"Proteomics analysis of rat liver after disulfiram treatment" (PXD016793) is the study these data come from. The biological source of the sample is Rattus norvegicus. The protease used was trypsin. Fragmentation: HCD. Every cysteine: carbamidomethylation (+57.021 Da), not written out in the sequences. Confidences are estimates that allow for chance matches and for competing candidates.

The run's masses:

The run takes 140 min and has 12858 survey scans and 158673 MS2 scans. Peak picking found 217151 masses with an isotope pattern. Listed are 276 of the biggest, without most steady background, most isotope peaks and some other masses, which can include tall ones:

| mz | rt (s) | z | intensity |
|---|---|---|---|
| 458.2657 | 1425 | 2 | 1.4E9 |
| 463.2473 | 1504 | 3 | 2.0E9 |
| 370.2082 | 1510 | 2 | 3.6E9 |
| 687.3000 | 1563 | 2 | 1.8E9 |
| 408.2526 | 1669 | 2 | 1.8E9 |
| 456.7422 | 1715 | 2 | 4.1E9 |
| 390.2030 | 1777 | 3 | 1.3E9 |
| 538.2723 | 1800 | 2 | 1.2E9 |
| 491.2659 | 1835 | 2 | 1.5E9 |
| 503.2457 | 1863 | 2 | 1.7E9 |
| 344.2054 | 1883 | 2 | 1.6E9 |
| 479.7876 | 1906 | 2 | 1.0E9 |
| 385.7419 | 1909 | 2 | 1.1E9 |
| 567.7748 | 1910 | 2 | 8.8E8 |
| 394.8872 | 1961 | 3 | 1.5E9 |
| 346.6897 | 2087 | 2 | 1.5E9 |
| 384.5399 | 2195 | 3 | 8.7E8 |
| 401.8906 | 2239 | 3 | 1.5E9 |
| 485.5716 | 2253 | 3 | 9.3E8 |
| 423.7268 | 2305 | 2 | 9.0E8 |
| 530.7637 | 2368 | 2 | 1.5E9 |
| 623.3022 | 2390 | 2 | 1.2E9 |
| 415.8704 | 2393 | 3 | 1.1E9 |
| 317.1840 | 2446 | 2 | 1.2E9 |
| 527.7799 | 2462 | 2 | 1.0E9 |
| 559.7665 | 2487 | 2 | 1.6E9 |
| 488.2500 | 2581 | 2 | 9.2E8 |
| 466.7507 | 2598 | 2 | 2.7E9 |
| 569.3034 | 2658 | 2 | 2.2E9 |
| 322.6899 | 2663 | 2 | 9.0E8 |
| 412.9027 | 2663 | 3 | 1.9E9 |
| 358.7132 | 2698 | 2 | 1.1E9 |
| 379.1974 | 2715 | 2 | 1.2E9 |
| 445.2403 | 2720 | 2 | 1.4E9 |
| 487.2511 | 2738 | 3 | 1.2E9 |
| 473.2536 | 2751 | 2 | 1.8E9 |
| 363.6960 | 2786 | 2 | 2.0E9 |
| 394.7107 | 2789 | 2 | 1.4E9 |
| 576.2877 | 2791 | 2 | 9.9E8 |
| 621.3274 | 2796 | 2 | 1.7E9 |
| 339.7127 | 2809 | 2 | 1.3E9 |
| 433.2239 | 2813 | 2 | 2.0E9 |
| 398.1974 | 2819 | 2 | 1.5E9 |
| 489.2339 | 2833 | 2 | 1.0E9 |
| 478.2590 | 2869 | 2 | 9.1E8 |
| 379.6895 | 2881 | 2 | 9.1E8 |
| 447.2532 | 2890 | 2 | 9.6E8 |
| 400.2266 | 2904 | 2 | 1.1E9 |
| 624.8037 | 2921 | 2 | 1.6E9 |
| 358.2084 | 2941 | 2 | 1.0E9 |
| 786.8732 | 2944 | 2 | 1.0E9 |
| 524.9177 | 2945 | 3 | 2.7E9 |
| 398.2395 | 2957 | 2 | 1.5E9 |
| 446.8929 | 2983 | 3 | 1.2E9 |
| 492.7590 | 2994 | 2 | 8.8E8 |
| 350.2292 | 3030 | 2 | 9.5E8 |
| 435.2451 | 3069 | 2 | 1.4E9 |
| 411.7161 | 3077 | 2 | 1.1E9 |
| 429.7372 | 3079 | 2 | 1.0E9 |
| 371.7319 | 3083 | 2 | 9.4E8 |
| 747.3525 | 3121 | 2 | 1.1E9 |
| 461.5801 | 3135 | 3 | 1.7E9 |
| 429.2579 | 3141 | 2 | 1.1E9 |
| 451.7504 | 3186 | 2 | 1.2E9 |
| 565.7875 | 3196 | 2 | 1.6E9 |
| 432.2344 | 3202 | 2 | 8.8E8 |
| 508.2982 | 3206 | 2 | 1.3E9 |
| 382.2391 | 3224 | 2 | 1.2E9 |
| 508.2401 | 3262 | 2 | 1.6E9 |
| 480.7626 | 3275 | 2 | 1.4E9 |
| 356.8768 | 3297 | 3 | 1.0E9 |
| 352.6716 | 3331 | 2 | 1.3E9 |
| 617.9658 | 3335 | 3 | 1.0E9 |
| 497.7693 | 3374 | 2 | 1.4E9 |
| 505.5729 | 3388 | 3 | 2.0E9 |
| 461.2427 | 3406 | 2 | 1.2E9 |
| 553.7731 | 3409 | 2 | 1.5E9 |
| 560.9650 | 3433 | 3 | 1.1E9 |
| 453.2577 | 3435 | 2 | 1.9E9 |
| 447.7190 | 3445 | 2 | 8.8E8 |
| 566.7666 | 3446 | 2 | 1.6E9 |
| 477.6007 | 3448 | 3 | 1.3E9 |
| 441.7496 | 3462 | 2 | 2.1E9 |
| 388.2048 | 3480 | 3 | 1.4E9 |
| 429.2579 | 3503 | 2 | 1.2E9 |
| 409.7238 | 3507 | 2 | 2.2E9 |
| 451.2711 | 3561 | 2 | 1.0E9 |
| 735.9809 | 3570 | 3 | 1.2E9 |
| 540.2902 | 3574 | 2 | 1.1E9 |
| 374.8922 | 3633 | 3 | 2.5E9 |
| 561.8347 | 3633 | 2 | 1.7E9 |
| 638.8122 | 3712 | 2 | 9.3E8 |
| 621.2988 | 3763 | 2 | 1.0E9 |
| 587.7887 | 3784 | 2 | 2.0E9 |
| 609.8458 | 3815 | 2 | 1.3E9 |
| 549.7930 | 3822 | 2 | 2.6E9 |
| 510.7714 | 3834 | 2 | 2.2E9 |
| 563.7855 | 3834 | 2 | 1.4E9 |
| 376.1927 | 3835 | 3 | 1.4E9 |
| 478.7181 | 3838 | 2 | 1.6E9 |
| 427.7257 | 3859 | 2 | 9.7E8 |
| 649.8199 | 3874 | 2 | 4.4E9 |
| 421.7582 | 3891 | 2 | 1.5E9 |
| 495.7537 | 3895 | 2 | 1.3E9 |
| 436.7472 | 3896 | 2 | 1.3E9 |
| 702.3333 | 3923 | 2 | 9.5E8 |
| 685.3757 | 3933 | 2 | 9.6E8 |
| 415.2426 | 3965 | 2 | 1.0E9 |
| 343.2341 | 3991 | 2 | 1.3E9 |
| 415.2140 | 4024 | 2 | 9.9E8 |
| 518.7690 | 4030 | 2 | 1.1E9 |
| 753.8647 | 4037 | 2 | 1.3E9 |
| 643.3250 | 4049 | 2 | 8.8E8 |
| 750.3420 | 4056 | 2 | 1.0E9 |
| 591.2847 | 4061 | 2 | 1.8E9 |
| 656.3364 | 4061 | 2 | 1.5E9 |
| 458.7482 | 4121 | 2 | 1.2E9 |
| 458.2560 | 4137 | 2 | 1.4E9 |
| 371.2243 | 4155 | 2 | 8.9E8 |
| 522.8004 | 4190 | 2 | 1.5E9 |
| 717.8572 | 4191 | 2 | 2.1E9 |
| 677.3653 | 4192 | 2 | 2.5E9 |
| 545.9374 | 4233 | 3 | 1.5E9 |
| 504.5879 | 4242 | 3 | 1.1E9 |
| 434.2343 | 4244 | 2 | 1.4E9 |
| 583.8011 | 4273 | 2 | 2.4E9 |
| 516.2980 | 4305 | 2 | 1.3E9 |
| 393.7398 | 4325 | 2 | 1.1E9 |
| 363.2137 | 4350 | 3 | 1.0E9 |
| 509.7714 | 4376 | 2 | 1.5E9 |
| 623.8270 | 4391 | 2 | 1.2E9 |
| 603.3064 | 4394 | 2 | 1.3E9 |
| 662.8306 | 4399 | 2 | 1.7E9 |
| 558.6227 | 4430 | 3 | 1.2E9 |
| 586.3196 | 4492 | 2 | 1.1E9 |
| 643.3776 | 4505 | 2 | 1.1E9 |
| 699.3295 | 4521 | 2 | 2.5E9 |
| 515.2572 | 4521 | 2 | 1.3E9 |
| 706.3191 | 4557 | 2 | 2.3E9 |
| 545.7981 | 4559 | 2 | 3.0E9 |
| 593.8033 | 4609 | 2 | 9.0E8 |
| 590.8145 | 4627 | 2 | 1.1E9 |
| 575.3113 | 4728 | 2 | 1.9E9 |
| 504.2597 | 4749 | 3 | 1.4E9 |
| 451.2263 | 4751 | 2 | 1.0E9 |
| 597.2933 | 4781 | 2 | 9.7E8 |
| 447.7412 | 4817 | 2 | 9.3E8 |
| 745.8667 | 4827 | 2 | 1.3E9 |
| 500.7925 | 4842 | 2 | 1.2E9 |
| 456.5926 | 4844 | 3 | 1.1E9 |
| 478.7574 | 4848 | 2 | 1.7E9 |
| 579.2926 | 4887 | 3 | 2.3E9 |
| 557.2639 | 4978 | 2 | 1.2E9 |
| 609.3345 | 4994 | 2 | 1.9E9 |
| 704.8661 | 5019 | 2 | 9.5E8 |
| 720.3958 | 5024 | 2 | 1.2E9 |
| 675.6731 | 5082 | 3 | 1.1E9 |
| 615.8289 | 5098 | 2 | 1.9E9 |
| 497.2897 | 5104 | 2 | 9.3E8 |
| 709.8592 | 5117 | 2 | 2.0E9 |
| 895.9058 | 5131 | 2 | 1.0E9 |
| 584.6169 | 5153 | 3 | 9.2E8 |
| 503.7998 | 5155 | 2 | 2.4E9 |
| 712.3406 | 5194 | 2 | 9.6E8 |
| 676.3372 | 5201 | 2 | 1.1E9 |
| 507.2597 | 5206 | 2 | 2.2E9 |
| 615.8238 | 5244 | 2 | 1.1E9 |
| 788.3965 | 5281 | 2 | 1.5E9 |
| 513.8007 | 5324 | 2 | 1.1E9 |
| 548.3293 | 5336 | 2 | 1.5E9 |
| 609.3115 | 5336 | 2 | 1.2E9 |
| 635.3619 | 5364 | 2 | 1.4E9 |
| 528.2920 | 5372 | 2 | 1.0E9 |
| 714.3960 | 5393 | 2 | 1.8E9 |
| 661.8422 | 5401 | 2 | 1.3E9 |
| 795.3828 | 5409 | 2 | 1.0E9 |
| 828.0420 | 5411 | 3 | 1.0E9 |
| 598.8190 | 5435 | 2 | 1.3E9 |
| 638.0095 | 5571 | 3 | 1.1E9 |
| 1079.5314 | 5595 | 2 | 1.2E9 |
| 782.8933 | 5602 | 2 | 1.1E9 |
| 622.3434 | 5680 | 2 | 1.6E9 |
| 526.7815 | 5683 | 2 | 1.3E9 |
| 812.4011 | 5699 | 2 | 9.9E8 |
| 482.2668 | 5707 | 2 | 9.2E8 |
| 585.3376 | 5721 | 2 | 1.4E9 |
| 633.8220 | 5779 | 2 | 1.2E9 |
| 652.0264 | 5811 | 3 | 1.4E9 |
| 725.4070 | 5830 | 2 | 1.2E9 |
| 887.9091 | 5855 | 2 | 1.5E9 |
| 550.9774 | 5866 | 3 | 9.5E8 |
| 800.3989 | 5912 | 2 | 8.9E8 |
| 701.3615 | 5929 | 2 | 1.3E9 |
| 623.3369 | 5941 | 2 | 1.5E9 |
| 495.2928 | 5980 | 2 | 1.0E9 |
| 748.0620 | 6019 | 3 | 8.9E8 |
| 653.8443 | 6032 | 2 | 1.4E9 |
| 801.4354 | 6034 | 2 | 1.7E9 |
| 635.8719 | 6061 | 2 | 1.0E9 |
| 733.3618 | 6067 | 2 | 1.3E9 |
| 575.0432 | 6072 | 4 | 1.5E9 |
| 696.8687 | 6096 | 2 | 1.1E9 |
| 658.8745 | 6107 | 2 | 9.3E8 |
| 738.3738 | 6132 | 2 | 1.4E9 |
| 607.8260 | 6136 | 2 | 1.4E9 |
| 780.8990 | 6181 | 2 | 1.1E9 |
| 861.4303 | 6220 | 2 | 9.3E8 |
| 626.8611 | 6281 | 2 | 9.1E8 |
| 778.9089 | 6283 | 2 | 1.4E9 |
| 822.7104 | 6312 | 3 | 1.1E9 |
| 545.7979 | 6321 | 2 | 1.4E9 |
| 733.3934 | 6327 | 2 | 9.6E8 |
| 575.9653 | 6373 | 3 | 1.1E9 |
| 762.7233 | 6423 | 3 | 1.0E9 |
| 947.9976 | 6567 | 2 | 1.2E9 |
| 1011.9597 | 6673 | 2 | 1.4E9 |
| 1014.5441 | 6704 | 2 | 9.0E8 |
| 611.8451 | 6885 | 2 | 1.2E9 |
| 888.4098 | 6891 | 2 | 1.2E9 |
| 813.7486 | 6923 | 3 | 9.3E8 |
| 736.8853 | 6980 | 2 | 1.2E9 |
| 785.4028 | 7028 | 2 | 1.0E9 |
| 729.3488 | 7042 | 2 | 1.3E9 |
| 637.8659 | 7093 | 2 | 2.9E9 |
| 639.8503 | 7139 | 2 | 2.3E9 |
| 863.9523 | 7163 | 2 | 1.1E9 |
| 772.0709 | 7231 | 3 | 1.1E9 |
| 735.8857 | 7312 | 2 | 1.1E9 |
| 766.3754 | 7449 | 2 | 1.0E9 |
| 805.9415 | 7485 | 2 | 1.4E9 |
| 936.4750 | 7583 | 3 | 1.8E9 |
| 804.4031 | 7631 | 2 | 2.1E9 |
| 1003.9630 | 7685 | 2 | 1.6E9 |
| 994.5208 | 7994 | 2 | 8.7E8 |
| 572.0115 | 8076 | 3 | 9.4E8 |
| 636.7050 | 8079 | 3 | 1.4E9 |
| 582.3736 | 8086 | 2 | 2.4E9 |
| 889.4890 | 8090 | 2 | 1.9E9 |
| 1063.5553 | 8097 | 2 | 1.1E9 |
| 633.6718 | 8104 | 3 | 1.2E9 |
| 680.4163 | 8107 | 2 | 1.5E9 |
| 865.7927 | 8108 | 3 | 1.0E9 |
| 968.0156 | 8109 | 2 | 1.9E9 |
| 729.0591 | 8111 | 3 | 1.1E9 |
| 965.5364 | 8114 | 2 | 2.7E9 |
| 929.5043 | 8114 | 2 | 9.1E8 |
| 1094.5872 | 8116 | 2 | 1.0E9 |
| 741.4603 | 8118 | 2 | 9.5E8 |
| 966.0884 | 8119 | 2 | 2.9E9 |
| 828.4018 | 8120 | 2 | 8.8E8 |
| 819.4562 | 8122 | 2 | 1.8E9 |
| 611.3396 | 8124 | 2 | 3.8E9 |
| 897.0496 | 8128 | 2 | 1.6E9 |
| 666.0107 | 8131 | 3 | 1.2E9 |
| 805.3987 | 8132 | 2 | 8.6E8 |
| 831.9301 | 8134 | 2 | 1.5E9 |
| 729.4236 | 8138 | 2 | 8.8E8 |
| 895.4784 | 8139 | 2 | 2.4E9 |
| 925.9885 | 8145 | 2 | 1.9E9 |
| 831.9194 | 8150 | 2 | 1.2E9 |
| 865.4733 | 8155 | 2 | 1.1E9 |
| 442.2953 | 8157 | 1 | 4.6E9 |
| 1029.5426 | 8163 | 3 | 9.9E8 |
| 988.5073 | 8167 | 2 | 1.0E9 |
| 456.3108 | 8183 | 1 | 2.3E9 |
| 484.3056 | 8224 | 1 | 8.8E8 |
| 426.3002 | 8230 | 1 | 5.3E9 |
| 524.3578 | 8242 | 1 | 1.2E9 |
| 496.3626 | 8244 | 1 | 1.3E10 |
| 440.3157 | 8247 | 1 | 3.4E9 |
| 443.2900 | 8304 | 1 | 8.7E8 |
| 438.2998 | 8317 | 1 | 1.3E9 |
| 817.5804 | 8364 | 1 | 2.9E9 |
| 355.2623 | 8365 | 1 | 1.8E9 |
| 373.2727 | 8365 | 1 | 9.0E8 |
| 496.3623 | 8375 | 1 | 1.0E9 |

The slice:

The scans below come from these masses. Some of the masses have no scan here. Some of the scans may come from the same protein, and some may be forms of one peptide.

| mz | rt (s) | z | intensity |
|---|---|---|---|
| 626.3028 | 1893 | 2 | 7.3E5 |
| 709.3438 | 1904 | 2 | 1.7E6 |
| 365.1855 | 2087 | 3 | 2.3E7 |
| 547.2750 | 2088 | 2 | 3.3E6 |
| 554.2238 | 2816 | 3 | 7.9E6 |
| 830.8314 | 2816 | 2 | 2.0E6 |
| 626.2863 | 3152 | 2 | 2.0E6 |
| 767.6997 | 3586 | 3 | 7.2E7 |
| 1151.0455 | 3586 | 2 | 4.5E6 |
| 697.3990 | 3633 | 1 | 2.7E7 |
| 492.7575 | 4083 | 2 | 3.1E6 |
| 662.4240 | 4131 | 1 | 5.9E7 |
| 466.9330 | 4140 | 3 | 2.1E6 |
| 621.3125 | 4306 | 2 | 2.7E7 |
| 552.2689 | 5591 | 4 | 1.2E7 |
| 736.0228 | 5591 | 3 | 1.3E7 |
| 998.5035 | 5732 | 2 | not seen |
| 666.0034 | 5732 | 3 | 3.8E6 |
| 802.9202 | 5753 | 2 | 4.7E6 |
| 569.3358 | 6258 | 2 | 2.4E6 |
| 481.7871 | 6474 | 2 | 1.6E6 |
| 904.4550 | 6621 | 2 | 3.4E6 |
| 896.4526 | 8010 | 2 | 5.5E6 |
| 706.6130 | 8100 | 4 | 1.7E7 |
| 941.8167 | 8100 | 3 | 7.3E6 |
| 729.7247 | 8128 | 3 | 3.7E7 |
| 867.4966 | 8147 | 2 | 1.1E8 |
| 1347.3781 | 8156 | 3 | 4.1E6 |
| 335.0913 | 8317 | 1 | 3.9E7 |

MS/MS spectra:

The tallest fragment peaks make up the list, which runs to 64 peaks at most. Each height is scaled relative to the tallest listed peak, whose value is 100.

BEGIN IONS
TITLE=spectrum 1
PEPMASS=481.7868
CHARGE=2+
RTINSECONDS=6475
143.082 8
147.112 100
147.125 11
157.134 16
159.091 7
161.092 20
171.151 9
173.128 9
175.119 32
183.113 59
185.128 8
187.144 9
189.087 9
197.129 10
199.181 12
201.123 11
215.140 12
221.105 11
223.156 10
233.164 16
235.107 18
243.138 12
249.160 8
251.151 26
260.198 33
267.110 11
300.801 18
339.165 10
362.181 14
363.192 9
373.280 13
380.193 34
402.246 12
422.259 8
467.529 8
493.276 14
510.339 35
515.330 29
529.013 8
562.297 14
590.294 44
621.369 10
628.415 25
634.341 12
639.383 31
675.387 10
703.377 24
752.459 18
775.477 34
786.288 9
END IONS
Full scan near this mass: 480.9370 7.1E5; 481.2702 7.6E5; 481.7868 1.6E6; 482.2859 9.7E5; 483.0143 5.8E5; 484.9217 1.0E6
Annotation: {"147.112": "y(1) +K", "260.198": "y(2) +L", "373.280": "y(3) +L", "510.339": "y(4) +H", "639.383": "y(5) +E", "752.459": "y(6) +L", "590.294": "b(5)", "703.377": "b(6) +L", "621.369": "y(5)-H2O", "183.113": "a(2)", "562.297": "a(5)", "362.181": "internal LEH-H2O", "380.193": "internal LEH", "493.276": "internal LEHL"}
Hits: {"(-17.03)-QVLEHLLK": "95%"}
Source protein: Vacuolar-sorting protein SNF8 (Snf8, Q5RK19)
Likely interfering peptide: TSFLLNLR, charge 2, m/z 482.28; its peaks: y(1) 175.119, b(2) 189.087, y(3) 402.246, y(4) 515.330, y(5) 628.415, y(6) 775.477

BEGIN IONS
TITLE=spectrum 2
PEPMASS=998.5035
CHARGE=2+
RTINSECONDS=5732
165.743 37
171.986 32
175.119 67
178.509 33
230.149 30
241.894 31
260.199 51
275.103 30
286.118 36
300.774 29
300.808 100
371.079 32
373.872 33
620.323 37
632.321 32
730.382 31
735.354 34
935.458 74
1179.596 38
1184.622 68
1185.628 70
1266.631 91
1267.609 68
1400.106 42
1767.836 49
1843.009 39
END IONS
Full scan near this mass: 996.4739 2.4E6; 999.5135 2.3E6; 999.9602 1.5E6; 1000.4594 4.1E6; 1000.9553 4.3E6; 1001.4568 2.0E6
Annotation: {"260.199": "y(2) +IK", "620.323": "y(6)", "735.354": "y(7) +D", "935.458": "y(9) +SI", "1179.596": "y(11) +LM", "1266.631": "y(12) +S", "230.149": "b(2) +TK", "730.382": "b(7)"}
Hits: {"TKGDNTISLMSIDSGSEIK": "90%"}
Source protein: Hydroxylysine kinase (Hykk, A6J4N2)

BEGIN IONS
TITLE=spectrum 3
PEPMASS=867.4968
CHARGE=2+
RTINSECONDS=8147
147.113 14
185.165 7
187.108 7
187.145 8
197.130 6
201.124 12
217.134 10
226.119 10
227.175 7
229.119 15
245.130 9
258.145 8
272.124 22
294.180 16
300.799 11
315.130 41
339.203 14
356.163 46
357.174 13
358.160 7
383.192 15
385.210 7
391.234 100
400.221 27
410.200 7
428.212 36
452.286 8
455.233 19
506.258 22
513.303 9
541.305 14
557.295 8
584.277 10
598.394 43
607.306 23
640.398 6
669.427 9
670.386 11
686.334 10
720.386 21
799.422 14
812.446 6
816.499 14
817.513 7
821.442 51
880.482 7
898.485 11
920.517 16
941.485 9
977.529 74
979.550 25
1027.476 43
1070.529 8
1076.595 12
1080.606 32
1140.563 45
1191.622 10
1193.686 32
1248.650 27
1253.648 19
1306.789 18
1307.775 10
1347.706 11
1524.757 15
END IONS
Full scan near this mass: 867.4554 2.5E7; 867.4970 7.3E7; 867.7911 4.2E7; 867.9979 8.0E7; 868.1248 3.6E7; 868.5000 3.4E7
Annotation: {"147.113": "y(1) +K", "598.394": "y(5)", "669.427": "y(6) +A", "816.499": "y(7) +F", "979.550": "y(8) +Y", "1080.606": "y(9) +T", "1193.686": "y(10) +I", "1306.789": "y(11) +I", "315.130": "b(4)", "428.212": "b(5) +I", "541.305": "b(6) +I", "410.200": "b(5)-H2O", "400.221": "a(5)", "513.303": "a(6)", "339.203": "internal PQL", "452.286": "internal PQLL"}
Hits: {"AGADIIITYFAPQLLK": "99%"}
Source protein: Delta-aminolevulinic acid dehydratase (Alad, P06214)

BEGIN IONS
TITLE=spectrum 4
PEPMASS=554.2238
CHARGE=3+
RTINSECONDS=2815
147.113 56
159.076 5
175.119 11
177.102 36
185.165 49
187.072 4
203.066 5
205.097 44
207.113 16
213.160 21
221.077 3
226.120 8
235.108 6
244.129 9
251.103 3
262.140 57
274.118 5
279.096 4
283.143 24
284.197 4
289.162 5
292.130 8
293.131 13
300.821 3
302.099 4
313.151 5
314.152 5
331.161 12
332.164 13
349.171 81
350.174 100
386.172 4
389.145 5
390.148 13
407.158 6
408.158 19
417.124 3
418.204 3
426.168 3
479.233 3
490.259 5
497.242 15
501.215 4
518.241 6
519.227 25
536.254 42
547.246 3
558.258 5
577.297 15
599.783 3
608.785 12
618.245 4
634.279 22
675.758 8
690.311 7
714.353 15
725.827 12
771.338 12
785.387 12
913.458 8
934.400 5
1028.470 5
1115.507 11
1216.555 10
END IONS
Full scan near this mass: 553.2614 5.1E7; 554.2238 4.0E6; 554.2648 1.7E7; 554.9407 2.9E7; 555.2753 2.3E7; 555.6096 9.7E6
Annotation: {"175.119": "y(1) +R", "289.162": "y(2) +N", "418.204": "y(3) +E", "547.246": "y(4) +E", "634.279": "y(5) +S", "771.338": "y(6) +H", "386.172": "y(6)++", "934.400": "y(7) +Y", "618.245": "y(10)++ +ADD", "675.758": "y(11)++ +D", "426.168": "b(3) +FYD", "293.131": "b(2)-H2O", "408.158": "b(3)-H2O", "283.143": "a(2)"}
Hits: {"FYDADDYHSEENR": "90%"}
Source protein: Probable gluconokinase (Idnk, Q32PY9)
Likely interfering peptide: LVAYTSDQAHSSVER, charge 3, m/z 554.94; its peaks: b(2) 213.160, b(3) 284.197, y(4) 490.259, y(5) 577.297, y(6) 714.353, y(7) 785.387, y(9) 1028.470, y(10) 1115.507, y(11) 1216.555

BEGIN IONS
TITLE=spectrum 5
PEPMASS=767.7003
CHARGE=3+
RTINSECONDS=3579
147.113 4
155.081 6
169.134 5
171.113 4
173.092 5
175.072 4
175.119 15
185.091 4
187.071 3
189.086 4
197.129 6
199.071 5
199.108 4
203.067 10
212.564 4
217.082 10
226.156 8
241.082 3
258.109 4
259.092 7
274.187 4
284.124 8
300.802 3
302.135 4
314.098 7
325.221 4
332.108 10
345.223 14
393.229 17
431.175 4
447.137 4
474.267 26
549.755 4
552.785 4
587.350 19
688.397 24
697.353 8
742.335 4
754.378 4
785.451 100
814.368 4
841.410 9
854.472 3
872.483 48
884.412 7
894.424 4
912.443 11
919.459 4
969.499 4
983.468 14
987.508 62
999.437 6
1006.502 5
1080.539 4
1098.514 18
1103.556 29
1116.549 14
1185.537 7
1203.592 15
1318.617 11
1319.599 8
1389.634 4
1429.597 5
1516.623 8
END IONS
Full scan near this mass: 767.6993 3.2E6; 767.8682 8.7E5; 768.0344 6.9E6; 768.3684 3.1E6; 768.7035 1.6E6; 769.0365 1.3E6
Annotation: {"175.119": "y(1) +R", "274.187": "y(2) +V", "345.223": "y(3) +A", "474.267": "y(4) +E", "587.350": "y(5) +I", "688.397": "y(6) +T", "785.451": "y(7) +P", "393.229": "y(7)++", "872.483": "y(8) +S", "987.508": "y(9) +D", "1116.549": "y(10) +E", "1203.592": "y(11) +S", "1318.617": "y(12) +D", "1389.634": "y(13) +A", "197.129": "b(2) +VP", "325.221": "b(3) +K", "697.353": "b(6) +DEQ", "754.378": "b(7) +G", "841.410": "b(8) +S", "912.443": "b(9) +A", "983.468": "b(10) +A", "1098.514": "b(11) +D", "549.755": "b(11)++", "1185.537": "b(12) +S", "1429.597": "b(14) +ED", "1516.623": "b(15) +S", "854.472": "y(8)-H2O", "969.499": "y(9)-H2O", "894.424": "b(9)-H2O", "169.134": "a(2)", "171.113": "internal AV", "175.072": "internal DS-CO", "185.091": "internal SP", "187.071": "internal AD", "189.086": "internal SE-CO", "199.071": "internal SE-H2O", "199.108": "internal PT", "203.067": "internal DS", "217.082": "internal SE", "226.156": "internal PK", "258.109": "internal EQ", "314.098": "internal DSE-H2O", "332.108": "internal DSE", "447.137": "internal DSED"}
Hits: {"VPKDEQGSAADSEDSPTIEAVR": "99%"}
Source protein: Delta-aminolevulinic acid dehydratase (Alad, P06214)

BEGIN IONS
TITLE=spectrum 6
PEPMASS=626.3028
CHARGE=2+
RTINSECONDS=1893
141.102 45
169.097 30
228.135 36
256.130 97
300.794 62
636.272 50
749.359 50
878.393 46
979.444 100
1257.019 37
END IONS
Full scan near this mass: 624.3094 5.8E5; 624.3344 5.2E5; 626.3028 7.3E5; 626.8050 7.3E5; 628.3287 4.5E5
Annotation: nothing assigned
Hits: unidentified

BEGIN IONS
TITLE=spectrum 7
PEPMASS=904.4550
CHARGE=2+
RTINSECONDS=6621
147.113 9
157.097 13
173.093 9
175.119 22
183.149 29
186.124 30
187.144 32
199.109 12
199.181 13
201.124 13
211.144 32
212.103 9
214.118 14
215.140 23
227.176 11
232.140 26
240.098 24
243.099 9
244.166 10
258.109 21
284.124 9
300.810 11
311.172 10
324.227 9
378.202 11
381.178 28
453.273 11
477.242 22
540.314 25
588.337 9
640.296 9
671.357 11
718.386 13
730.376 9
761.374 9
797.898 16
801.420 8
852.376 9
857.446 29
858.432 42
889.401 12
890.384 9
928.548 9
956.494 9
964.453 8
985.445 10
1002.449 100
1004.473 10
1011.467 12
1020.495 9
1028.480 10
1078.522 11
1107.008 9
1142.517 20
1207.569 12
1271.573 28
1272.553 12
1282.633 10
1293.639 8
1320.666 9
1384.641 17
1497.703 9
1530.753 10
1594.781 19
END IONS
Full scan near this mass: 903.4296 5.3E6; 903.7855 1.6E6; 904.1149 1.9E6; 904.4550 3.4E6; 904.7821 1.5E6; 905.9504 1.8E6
Annotation: {"175.119": "y(1) +R", "477.242": "y(4) +SQS", "718.386": "y(7) +GAL", "1028.480": "y(9) +YM(+15.99)", "1142.517": "y(10) +N", "1271.573": "y(11) +E", "1384.641": "y(12) +L", "1594.781": "y(14) +PL", "797.898": "y(14)++", "214.118": "b(2) +NV", "311.172": "b(3) +P", "801.420": "y(8)-CH4SO", "1011.467": "y(9)-NH3", "1078.522": "y(10)-CH4SO", "1207.569": "y(11)-CH4SO", "186.124": "a(2)", "324.227": "internal PLL", "453.273": "internal PLLE", "730.376": "internal PLLENY"}
Hits: {"NVPLLENYM(+15.99)GALSQSR": "99%"}
Source protein: Hydroxylysine kinase (Hykk, A6J4N2)

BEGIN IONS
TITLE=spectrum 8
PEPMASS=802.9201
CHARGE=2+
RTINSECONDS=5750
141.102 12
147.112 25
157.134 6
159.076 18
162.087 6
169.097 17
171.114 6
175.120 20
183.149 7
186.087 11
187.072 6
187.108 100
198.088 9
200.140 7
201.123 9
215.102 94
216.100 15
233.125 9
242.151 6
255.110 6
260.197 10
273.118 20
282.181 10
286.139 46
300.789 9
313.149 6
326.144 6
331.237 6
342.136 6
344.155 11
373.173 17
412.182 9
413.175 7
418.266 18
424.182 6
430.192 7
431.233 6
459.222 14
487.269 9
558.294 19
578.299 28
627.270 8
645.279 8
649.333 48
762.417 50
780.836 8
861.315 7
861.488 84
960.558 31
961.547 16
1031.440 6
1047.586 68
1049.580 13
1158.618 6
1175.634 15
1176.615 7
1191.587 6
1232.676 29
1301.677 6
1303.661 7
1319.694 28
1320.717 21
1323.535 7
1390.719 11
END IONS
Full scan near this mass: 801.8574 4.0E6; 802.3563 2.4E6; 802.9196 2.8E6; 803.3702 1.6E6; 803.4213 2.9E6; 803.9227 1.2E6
Annotation: {"147.112": "y(1) +K", "260.197": "y(2) +L", "331.237": "y(3) +A", "418.266": "y(4) +S", "578.299": "y(5) +C", "649.333": "y(6) +A", "762.417": "y(7) +L", "861.488": "y(8) +V", "960.558": "y(9) +V", "1047.586": "y(10) +S", "1175.634": "y(11) +Q", "1232.676": "y(12) +G", "1319.694": "y(13) +S", "1390.719": "y(14) +A", "215.102": "b(2) +DV", "286.139": "b(3) +A", "373.173": "b(4) +S", "430.192": "b(5) +G", "645.279": "b(7) +QS", "1158.618": "y(11)-NH3", "1301.677": "y(13)-H2O", "412.182": "b(5)-H2O", "627.270": "b(7)-H2O", "187.108": "a(2)", "159.076": "internal AS", "171.114": "internal VA", "186.087": "internal GQ", "255.110": "internal SGQ-H2O", "273.118": "internal SGQ", "344.155": "internal ASGQ"}
Hits: {"DVASGQSVVLACSALK": "99%"}
Source protein: Probable gluconokinase (Idnk, Q32PY9)

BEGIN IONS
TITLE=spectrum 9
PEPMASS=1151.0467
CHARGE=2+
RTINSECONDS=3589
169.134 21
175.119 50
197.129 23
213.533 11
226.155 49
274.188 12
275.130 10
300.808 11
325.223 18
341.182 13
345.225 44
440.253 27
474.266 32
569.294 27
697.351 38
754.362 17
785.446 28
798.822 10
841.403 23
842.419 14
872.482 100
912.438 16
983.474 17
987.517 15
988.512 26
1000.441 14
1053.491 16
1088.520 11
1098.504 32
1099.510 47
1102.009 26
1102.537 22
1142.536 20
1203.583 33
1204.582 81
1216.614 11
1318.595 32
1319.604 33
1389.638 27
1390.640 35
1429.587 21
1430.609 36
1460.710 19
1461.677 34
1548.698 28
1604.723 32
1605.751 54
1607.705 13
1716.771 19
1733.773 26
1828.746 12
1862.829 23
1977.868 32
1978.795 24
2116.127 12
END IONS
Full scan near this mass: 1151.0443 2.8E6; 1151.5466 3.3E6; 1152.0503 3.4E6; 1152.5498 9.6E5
Same neutral mass as scan 5, at another charge and at about the same time. Shared peaks include scan 5's y(3), y(4), y(7), y(8), y(9), y(11), y(12) and y(13).
Annotation: {"175.119": "y(1) +R", "274.188": "y(2) +V", "345.225": "y(3) +A", "474.266": "y(4) +E", "785.446": "y(7) +PTI", "872.482": "y(8) +S", "987.517": "y(9) +D", "1203.583": "y(11) +SE", "1318.595": "y(12) +D", "1389.638": "y(13) +A", "1460.710": "y(14) +A", "1604.723": "y(16) +GS", "197.129": "b(2) +VP", "325.223": "b(3) +K", "440.253": "b(4) +D", "569.294": "b(5) +E", "697.351": "b(6) +Q", "754.362": "b(7) +G", "841.403": "b(8) +S", "912.438": "b(9) +A", "983.474": "b(10) +A", "1098.504": "b(11) +D", "1429.587": "b(14) +SED", "1099.510": "y(10)-NH3", "798.822": "b(16)-NH3++", "169.134": "a(2)", "1142.536": "precursor-NH3++", "226.155": "internal PK", "341.182": "internal PKD", "1319.604": "y(12) isotope", "1390.640": "y(13) isotope"}
Hits: {"VPKDEQGSAADSEDSPTIEAVR": "99%"}
Source protein: Delta-aminolevulinic acid dehydratase (Alad, P06214)

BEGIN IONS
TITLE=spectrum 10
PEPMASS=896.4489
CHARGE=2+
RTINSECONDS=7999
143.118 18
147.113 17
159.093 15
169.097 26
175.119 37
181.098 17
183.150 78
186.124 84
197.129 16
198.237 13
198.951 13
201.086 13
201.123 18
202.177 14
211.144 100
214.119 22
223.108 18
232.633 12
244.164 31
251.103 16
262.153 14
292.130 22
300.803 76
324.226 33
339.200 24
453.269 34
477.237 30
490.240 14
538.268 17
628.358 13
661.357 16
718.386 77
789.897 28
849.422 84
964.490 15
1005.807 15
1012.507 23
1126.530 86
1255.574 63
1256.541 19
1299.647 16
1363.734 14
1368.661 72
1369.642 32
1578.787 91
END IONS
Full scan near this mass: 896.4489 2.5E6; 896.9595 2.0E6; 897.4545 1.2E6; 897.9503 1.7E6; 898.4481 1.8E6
Compared with scan 7, the neutral mass is about 16.01 Da lighter. The peaks in common include that scan's b(2), y(1), y(4) and y(7). Shifted by that mass, divided by the ion's charge: that scan's y(10) to 1126.530, y(11) to 1255.574, y(14) to 1578.787, y(14)++ to 789.897.
Annotation: {"175.119": "y(1) +R", "262.153": "y(2) +S", "477.237": "y(4) +SQ", "661.357": "y(6) +AL", "718.386": "y(7) +G", "849.422": "y(8) +M", "1012.507": "y(9) +Y", "1126.530": "y(10) +N", "1255.574": "y(11) +E", "1368.661": "y(12) +L", "1578.787": "y(14) +PL", "789.897": "y(14)++", "214.119": "b(2) +NV", "186.124": "a(2)", "183.150": "internal PL-CO", "197.129": "internal VP", "201.123": "internal LS", "211.144": "internal PL", "324.226": "internal PLL", "453.269": "internal PLLE"}
Hits: {"NVPLLENYMGALSQSR": "90%"}
Source protein: Hydroxylysine kinase (Hykk, A6J4N2)

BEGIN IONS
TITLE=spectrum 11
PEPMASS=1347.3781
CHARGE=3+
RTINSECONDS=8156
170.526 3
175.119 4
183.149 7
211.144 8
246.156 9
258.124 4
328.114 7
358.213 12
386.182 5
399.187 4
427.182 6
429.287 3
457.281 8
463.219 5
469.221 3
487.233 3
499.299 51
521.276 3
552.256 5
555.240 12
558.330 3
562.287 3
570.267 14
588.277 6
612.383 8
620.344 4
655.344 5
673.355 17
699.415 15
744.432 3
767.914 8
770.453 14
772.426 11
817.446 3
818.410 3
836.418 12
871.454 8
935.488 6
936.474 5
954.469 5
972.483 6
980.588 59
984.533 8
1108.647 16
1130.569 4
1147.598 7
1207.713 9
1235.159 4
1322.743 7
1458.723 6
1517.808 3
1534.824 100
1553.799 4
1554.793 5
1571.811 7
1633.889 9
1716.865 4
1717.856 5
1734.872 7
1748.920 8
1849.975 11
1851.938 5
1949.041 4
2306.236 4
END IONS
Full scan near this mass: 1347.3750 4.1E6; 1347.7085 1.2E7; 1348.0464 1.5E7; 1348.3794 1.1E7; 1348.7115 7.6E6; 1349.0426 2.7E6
Annotation: {"175.119": "y(1) +R", "246.156": "y(2) +A", "499.299": "y(5) +PGV", "612.383": "y(6) +L", "699.415": "y(7) +S", "770.453": "y(8) +A", "980.588": "y(10) +PI", "1108.647": "y(11) +Q", "1207.713": "y(12) +V", "1322.743": "y(13) +D", "1534.824": "y(15) +PD", "767.914": "y(15)++", "1633.889": "y(16) +V", "817.446": "y(16)++", "1748.920": "y(17) +D", "1849.975": "y(18) +T", "1949.041": "y(19) +V", "2306.236": "y(22) +PIF", "1235.159": "y(23)++ +Y", "258.124": "b(2) +AW", "386.182": "b(3) +Q", "487.233": "b(4) +T", "588.277": "b(5) +T", "972.483": "b(9)", "1458.723": "b(14)", "1571.811": "b(15) +I", "1734.872": "b(16) +Y", "1517.808": "y(15)-NH3", "469.221": "b(4)-H2O", "570.267": "b(5)-H2O", "954.469": "b(9)-H2O", "1553.799": "b(15)-H2O", "1554.793": "b(15)-NH3", "1716.865": "b(16)-H2O", "1717.856": "b(16)-NH3", "183.149": "internal PI-CO", "211.144": "internal PI", "328.114": "internal PDD", "358.213": "internal PIF", "427.182": "internal DVPD", "457.281": "internal PIFV", "463.219": "internal FVTD", "521.276": "internal YPIF", "555.240": "internal PDDVQ", "558.330": "internal PIFVT", "673.355": "internal PIFVTD"}
Hits: {"AWQTTPSTVSATNLIYPIFVTDVPDDVQPIASLPGVAR": "99%"}
Source protein: Delta-aminolevulinic acid dehydratase (Alad, P06214)

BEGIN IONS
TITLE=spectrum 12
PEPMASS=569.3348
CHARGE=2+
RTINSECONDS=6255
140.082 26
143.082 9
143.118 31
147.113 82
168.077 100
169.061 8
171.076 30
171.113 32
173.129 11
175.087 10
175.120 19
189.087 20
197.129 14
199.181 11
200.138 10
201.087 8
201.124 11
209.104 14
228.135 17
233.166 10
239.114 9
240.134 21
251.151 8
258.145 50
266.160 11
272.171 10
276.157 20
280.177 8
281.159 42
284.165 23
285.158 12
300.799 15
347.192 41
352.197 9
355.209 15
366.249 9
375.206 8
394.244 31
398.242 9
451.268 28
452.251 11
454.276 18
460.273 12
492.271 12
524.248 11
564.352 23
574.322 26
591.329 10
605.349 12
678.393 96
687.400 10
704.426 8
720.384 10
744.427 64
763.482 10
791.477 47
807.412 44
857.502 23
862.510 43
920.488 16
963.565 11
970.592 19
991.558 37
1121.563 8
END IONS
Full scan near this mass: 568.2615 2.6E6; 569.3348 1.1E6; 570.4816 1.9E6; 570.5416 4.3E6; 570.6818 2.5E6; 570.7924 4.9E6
Annotation: {"147.113": "y(1) +K", "276.157": "y(2) +E", "347.192": "y(3) +A", "460.273": "y(4) +L", "239.114": "b(2) +HT", "678.393": "b(6)", "791.477": "b(7) +L", "862.510": "b(8) +A", "991.558": "b(9) +E", "258.145": "y(2)-H2O", "763.482": "a(7)", "963.565": "a(9)"}
Hits: {"HTVVLQLAEK": "90%"}
Source protein: Vacuolar-sorting protein SNF8 (Snf8, Q5RK19)

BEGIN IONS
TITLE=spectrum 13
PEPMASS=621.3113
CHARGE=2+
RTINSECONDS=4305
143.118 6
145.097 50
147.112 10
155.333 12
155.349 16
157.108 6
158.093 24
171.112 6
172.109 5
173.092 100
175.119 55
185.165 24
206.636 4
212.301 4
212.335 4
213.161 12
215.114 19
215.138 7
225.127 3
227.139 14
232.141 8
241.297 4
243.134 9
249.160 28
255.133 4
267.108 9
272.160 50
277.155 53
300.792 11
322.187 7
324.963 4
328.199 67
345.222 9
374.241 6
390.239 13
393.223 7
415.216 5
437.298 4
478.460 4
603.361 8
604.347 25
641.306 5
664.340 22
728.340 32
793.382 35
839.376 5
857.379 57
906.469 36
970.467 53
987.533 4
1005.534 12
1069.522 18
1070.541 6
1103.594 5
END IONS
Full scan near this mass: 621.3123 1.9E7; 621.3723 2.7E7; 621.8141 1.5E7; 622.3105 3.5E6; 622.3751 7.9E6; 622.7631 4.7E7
Annotation: {"175.119": "y(1) +R", "322.187": "y(2) +F", "393.223": "y(3) +A", "641.306": "y(5) +M(+15.99)T", "728.340": "y(6) +S", "857.379": "y(7) +E", "970.467": "y(8) +L", "173.092": "b(2) +TA", "272.160": "b(3) +V", "157.108": "y(1)-H2O", "158.093": "y(1)-NH3", "664.340": "y(6)-CH4SO", "793.382": "y(7)-CH4SO", "839.376": "y(7)-H2O", "906.469": "y(8)-CH4SO", "1005.534": "y(9)-CH4SO", "145.097": "a(2)", "143.118": "internal AV-CO", "171.112": "internal AV", "185.165": "internal VL-CO", "213.161": "internal VL", "215.138": "internal LE-CO", "243.134": "internal LE"}
Hits: {"TAVLESM(+15.99)TAFR": "99%"}
Source protein: Delta-aminolevulinic acid dehydratase (Alad, P06214)

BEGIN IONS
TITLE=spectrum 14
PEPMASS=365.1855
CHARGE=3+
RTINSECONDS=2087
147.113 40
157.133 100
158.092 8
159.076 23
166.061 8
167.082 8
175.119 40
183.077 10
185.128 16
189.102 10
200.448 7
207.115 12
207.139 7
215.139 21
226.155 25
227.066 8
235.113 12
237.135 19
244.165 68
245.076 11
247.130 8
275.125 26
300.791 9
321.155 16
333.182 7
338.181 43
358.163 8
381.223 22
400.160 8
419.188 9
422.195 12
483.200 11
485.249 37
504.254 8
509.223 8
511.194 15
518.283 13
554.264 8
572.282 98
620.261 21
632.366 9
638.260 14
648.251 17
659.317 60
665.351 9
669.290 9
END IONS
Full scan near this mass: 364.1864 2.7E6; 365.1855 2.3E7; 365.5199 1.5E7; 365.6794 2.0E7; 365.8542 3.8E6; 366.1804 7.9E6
Annotation: {"147.113": "y(1) +K", "244.165": "y(2) +P", "381.223": "y(3) +H", "518.283": "y(4) +H", "665.351": "y(5) +F", "333.182": "y(5)++", "185.128": "b(2) +AL", "226.155": "y(2)-H2O", "157.133": "a(2)", "358.163": "internal LED", "400.160": "internal DFH", "422.195": "internal FHH"}
Hits: {"ALEDFHHPK": "99%"}
Source protein: Hydroxylysine kinase (Hykk, A6J4N2)

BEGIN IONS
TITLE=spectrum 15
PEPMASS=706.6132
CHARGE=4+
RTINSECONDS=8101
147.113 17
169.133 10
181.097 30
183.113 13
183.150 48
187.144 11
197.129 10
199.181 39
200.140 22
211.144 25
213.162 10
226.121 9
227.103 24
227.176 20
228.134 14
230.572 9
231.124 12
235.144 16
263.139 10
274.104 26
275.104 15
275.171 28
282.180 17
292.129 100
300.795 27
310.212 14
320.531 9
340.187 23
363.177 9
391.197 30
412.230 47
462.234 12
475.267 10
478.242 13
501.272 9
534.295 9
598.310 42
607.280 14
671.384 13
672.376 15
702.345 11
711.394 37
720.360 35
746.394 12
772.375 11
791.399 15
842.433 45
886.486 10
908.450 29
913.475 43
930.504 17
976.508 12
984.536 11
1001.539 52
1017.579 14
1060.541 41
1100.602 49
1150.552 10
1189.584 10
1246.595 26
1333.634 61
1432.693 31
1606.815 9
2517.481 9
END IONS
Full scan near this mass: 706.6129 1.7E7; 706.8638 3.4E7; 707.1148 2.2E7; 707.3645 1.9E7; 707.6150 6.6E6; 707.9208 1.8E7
Annotation: {"147.113": "y(1) +K", "275.171": "y(3) +GA", "412.230": "y(4) +H", "598.310": "y(5) +W", "711.394": "y(6) +L", "842.433": "y(7) +M", "913.475": "y(8) +A", "1060.541": "y(9) +F", "1189.584": "y(10) +E", "1246.595": "y(11) +G", "1333.634": "y(12) +S", "1432.693": "y(13) +V", "478.242": "b(4)", "607.280": "b(5) +E", "720.360": "b(6) +L", "930.504": "b(8) +PL", "1001.539": "b(9) +A", "501.272": "b(9)++", "1100.602": "b(10) +V", "200.140": "y(2)-H2O", "772.375": "y(14)-NH3++", "226.121": "b(2)-H2O", "227.103": "b(2)-NH3", "363.177": "b(3)-H2O", "702.345": "precursor-NH3++++", "183.150": "internal LP-CO", "211.144": "internal LP", "228.134": "internal QV", "235.144": "internal VY-CO", "263.139": "internal VY", "274.104": "internal SGE", "282.180": "internal PLA", "292.129": "internal YQ", "340.187": "internal PEL", "391.197": "internal VYQ", "462.234": "internal AVYQ", "672.376": "internal PLAVYQ"}
Hits: {"DKHPELPLAVYQVSGEFAMLWHGAK": "99%"}
Source protein: Delta-aminolevulinic acid dehydratase (Alad, P06214)

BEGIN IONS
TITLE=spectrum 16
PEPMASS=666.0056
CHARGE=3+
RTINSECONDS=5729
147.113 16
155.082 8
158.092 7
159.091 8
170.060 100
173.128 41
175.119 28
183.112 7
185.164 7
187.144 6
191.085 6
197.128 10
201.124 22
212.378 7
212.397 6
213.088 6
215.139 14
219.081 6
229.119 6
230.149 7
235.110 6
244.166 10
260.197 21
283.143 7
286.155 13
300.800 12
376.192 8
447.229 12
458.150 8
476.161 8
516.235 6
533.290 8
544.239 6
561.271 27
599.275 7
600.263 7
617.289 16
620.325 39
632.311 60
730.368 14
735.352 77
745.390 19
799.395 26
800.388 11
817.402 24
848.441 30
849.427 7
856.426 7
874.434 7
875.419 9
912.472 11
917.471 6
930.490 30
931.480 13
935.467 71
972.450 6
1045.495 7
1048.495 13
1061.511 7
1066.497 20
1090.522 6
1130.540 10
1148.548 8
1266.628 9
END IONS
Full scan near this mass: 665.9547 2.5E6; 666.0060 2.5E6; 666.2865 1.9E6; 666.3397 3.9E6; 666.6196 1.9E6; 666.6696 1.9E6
The same neutral mass as scan 2, at another charge and at about the same time. The peaks in common include that scan's b(2), b(7), y(2), y(6), y(7), y(9) and y(12).
Annotation: {"147.113": "y(1) +K", "260.197": "y(2) +I", "533.290": "y(5) +GSE", "620.325": "y(6) +S", "735.352": "y(7) +D", "848.441": "y(8) +I", "935.467": "y(9) +S", "1066.497": "y(10) +M", "1266.628": "y(12) +SL", "230.149": "b(2) +TK", "516.235": "b(5) +GDN", "617.289": "b(6) +T", "730.368": "b(7) +I", "817.402": "b(8) +S", "930.490": "b(9) +L", "1061.511": "b(10) +M", "1148.548": "b(11) +S", "917.471": "y(9)-H2O", "1048.495": "y(10)-H2O", "875.419": "y(17)-NH3++", "599.275": "b(6)-H2O", "600.263": "b(6)-NH3", "799.395": "b(8)-H2O", "800.388": "b(8)-NH3", "912.472": "b(9)-H2O", "1130.540": "b(11)-H2O", "173.128": "internal IS-CO", "183.112": "internal IS-H2O", "187.144": "internal TI-CO", "191.085": "internal MS-CO", "197.128": "internal TI-H2O", "201.124": "internal IS", "215.139": "internal TI", "219.081": "internal MS", "229.119": "internal ID"}
Hits: {"TKGDNTISLMSIDSGSEIK": "90%"}
Source protein: Hydroxylysine kinase (Hykk, A6J4N2)

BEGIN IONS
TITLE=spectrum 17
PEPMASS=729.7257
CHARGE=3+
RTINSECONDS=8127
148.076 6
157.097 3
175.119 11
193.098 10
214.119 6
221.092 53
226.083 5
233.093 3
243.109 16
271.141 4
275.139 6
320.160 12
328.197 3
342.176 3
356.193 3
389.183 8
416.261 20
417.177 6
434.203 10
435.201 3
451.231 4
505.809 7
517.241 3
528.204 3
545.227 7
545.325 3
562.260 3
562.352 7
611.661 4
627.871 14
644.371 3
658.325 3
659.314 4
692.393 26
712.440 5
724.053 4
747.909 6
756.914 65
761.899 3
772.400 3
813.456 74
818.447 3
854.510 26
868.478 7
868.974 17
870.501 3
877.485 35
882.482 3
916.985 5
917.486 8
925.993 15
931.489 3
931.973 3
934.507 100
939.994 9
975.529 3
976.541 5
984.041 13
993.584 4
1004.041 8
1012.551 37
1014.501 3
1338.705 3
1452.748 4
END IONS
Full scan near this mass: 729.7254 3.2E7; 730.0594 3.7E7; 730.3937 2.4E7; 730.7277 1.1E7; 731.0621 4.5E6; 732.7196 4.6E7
Annotation: {"175.119": "y(1) +R", "416.261": "y(4) +AGL", "644.371": "y(6) +VE", "854.510": "y(8) +PL", "505.809": "y(9)++ +R", "562.352": "y(10)++ +L", "627.871": "y(11)++ +M", "692.393": "y(12)++ +E", "756.914": "y(13)++ +E", "813.456": "y(14)++ +L", "877.485": "y(15)++ +Q", "934.507": "y(16)++ +N", "984.041": "y(17)++ +V", "1012.551": "y(18)++ +G", "221.092": "b(2) +YG", "320.160": "b(3) +V", "434.203": "b(4) +N", "562.260": "b(5) +Q", "772.400": "b(13)++", "328.197": "y(3)-NH3", "993.584": "y(9)-NH3", "747.909": "y(13)-H2O++", "868.478": "y(15)-H2O++", "868.974": "y(15)-NH3++", "925.993": "y(16)-NH3++", "975.529": "y(17)-NH3++", "1004.041": "y(18)-NH3++", "417.177": "b(4)-NH3", "658.325": "b(6)-NH3", "193.098": "a(2)", "724.053": "precursor-NH3+++", "157.097": "internal GV", "214.119": "internal VN", "243.109": "internal NQ", "271.141": "internal GVN", "342.176": "internal VNQ", "356.193": "internal NQL"}
Hits: {"YGVNQLEEMLRPLVEAGLR": "99%"}
Source protein: Delta-aminolevulinic acid dehydratase (Alad, P06214)

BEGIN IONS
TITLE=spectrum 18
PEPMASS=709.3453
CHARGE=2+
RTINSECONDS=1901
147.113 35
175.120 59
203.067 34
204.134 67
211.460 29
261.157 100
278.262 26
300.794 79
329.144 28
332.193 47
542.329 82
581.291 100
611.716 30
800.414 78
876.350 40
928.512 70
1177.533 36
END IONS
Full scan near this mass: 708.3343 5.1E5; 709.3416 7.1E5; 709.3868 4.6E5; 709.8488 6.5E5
Annotation: {"147.113": "y(1) +K", "204.134": "y(2) +G", "261.157": "y(3) +G", "332.193": "y(4) +A", "542.329": "y(6) +PL", "800.414": "y(8) +EE", "928.512": "y(9) +K", "203.067": "b(2) +SD", "876.350": "b(8)"}
Hits: {"SDESAKEEPLAGGK": "99%"}
Source protein: Probable gluconokinase (Idnk, Q32PY9)

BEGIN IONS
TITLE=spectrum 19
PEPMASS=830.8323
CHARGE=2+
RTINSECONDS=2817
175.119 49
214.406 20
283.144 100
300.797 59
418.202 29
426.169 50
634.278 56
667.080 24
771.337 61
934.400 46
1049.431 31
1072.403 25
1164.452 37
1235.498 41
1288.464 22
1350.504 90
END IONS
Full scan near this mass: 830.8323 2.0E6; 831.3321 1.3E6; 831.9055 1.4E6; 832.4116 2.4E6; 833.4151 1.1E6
Same neutral mass as scan 4, in a different charge state and at about the same time. Shared peaks include that scan's b(3), y(1), y(3), y(5), y(6) and y(7).
Annotation: {"175.119": "y(1) +R", "418.202": "y(3) +EN", "634.278": "y(5) +SE", "771.337": "y(6) +H", "934.400": "y(7) +Y", "1049.431": "y(8) +D", "1164.452": "y(9) +D", "1235.498": "y(10) +A", "1350.504": "y(11) +D", "426.169": "b(3) +FYD", "283.144": "a(2)"}
Hits: {"FYDADDYHSEENR": "99%"}
Source protein: Probable gluconokinase (Idnk, Q32PY9)

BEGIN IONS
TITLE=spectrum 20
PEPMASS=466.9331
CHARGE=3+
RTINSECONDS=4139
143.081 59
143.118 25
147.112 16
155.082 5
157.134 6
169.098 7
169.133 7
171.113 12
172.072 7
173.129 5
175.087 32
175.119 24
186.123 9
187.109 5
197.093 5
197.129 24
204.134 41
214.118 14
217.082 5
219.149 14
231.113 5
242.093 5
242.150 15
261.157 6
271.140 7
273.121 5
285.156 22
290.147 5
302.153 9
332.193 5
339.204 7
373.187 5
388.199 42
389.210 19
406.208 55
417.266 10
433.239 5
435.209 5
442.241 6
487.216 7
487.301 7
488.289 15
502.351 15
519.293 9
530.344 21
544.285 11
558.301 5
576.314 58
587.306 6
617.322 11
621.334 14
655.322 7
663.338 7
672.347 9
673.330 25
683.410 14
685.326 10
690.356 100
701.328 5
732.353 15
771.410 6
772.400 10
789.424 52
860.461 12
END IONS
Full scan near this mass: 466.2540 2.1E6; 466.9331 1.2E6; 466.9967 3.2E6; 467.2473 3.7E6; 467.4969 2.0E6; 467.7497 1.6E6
Annotation: {"147.112": "y(1) +K", "683.410": "y(7)", "302.153": "b(5)++"}
Hits: {"HSHLQLPVGPVSK": "60%", "another sequence or form": "40%"}
Source protein: Cyclin-T1 (Ccnt1, A0ABK0LWR1), if the peptide is right

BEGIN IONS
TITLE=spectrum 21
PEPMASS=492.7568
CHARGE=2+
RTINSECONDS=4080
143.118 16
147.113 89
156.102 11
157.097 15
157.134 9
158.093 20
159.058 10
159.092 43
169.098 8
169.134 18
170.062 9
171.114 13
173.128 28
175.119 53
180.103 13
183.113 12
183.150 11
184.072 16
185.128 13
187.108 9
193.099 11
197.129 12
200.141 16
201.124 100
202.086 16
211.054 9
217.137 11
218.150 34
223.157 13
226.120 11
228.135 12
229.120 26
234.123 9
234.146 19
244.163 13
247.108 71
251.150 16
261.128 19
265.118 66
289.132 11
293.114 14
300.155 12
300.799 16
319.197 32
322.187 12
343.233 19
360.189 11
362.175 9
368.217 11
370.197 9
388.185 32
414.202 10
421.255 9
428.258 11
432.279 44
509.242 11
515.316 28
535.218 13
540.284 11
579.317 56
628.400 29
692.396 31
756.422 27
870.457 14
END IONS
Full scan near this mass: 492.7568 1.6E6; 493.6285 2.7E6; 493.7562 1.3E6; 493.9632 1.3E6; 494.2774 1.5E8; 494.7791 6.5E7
Annotation: {"147.113": "y(1) +K", "218.150": "y(2) +A", "319.197": "y(3) +T", "432.279": "y(4) +I", "579.317": "y(5) +M(+15.99)", "692.396": "y(6) +L", "293.114": "b(2) +EY", "200.141": "y(2)-H2O", "201.124": "y(2)-NH3", "515.316": "y(5)-CH4SO", "628.400": "y(6)-CH4SO", "388.185": "b(3)-H2O", "535.218": "b(4)-H2O", "265.118": "a(2)", "362.175": "internal M(+15.99)IT"}
Hits: {"EYLM(+15.99)ITAK": "99%"}
Source protein: Hydroxylysine kinase (Hykk, A6J4N2)

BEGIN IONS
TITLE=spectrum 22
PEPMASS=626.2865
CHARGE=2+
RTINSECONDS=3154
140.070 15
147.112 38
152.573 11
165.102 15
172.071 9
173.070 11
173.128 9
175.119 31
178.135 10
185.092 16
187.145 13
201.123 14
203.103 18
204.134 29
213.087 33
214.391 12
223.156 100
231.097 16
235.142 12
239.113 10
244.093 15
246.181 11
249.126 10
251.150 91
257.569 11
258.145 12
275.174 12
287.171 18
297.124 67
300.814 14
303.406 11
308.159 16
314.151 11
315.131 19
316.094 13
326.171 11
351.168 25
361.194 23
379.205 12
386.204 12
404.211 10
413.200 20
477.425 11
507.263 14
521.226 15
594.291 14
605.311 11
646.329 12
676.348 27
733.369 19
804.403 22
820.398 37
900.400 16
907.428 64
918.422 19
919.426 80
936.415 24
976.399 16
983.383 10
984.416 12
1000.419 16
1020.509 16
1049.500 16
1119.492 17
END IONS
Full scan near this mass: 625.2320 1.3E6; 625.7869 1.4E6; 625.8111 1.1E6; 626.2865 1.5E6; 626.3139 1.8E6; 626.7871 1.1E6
Annotation: {"147.112": "y(1) +K", "204.134": "y(2) +G", "351.168": "y(3) +M(+15.99)", "1000.419": "y(8)", "251.150": "b(2) +HL", "379.205": "b(3) +Q", "507.263": "b(4) +Q", "900.400": "b(7) +MFD", "287.171": "y(3)-CH4SO", "936.415": "y(8)-CH4SO", "983.383": "y(8)-NH3", "1049.500": "y(9)-CH4SO", "361.194": "b(3)-H2O", "223.156": "a(2)"}
Hits: {"HLQQMFDM(+15.99)GK with an M+1 precursor": "99%"}
Source protein: Hydroxylysine kinase (Hykk, A6J4N2)

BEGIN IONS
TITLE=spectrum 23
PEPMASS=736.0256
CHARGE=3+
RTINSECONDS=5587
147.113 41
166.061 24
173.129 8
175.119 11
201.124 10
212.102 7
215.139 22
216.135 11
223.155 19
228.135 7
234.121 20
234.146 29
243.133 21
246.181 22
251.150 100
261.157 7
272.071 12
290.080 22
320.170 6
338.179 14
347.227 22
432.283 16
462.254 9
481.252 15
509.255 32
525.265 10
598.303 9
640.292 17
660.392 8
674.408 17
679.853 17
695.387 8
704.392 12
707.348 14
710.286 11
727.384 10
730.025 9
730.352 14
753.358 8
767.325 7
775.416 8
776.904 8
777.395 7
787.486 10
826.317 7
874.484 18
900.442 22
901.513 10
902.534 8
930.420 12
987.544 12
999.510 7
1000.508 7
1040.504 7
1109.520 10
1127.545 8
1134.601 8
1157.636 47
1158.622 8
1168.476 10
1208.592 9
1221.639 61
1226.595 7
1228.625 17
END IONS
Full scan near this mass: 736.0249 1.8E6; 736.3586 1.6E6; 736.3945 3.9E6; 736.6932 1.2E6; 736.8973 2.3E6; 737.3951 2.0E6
Annotation: {"147.113": "y(1) +K", "234.146": "y(2) +S", "347.227": "y(3) +L", "462.254": "y(4) +D", "674.408": "y(6) +LV", "787.486": "y(7) +I", "776.904": "y(14)++", "290.080": "b(2) +EC", "826.317": "b(7)", "1168.476": "b(10) +LND", "710.286": "b(12)++ +HN", "930.420": "b(16)++", "216.135": "y(2)-H2O", "272.071": "b(2)-H2O", "730.025": "precursor-H2O+++", "730.352": "precursor-NH3+++"}
Hits: {"ECINHGDLNDHNILVDLSK": "99%"}
Source protein: Hydroxylysine kinase (Hykk, A6J4N2)

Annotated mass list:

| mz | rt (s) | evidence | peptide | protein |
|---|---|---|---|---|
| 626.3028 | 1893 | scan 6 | not assigned | - |
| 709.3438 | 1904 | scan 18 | SDESAKEEPLAGGK | Idnk |
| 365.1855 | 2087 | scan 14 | ALEDFHHPK | Hykk |
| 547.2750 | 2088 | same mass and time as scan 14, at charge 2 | ALEDFHHPK | Hykk |
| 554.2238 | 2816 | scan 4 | FYDADDYHSEENR | Idnk |
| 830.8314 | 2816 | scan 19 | FYDADDYHSEENR | Idnk |
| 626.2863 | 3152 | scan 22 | HLQQMFDM(+15.99)GK with an M+1 precursor | Hykk |
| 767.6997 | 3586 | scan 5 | VPKDEQGSAADSEDSPTIEAVR | Alad |
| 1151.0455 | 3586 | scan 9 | VPKDEQGSAADSEDSPTIEAVR | Alad |
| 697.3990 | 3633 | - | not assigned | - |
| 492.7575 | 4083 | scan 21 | EYLM(+15.99)ITAK | Hykk |
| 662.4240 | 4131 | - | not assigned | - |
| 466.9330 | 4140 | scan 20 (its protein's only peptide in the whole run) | HSHLQLPVGPVSK (uncertain) | Ccnt1, if the peptide is right (rests on one peptide) |
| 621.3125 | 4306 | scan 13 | TAVLESM(+15.99)TAFR | Alad |
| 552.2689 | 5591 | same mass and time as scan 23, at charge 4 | ECINHGDLNDHNILVDLSK | Hykk |
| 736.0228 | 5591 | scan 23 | ECINHGDLNDHNILVDLSK | Hykk |
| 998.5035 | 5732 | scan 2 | TKGDNTISLMSIDSGSEIK | Hykk |
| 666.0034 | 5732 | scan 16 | TKGDNTISLMSIDSGSEIK | Hykk |
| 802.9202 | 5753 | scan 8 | DVASGQSVVLACSALK | Idnk |
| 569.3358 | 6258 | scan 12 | HTVVLQLAEK | Snf8 |
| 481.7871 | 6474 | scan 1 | (-17.03)-QVLEHLLK | Snf8 |
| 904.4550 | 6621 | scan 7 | NVPLLENYM(+15.99)GALSQSR | Hykk |
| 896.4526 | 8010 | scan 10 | NVPLLENYMGALSQSR | Hykk |
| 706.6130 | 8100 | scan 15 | DKHPELPLAVYQVSGEFAMLWHGAK | Alad |
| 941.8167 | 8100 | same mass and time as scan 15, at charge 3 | DKHPELPLAVYQVSGEFAMLWHGAK | Alad |
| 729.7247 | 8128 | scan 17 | YGVNQLEEMLRPLVEAGLR | Alad |
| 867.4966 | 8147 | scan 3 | AGADIIITYFAPQLLK | Alad |
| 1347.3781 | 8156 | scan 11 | AWQTTPSTVSATNLIYPIFVTDVPDDVQPIASLPGVAR | Alad |
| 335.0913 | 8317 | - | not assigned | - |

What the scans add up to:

- Scans 1 and 12: 2 peptides of Vacuolar-sorting protein SNF8 (Snf8, Q5RK19). These scans cover residues 180-189 and 211-218 of its 258 residues.
- Scans 2, 7, 10, 14, 16, 21, 22 and 23: 6 peptides of Hydroxylysine kinase (Hykk, A6J4N2). These scans cover residues 104-122, 160-168, 183-198, 223-241, 335-342 and 347-356 of its 376 residues.
- Scans 3, 5, 9, 11, 13, 15 and 17: 6 peptides of Delta-aminolevulinic acid dehydratase (Alad, P06214). These scans cover residues 18-74, 85-106, 266-290, 298-308 and 310-325 of its 330 residues.
- Scans 4, 8, 18 and 19: 3 peptides of Probable gluconokinase (Idnk, Q32PY9). These scans cover residues 32-44, 72-87 and 105-118 of its 185 residues.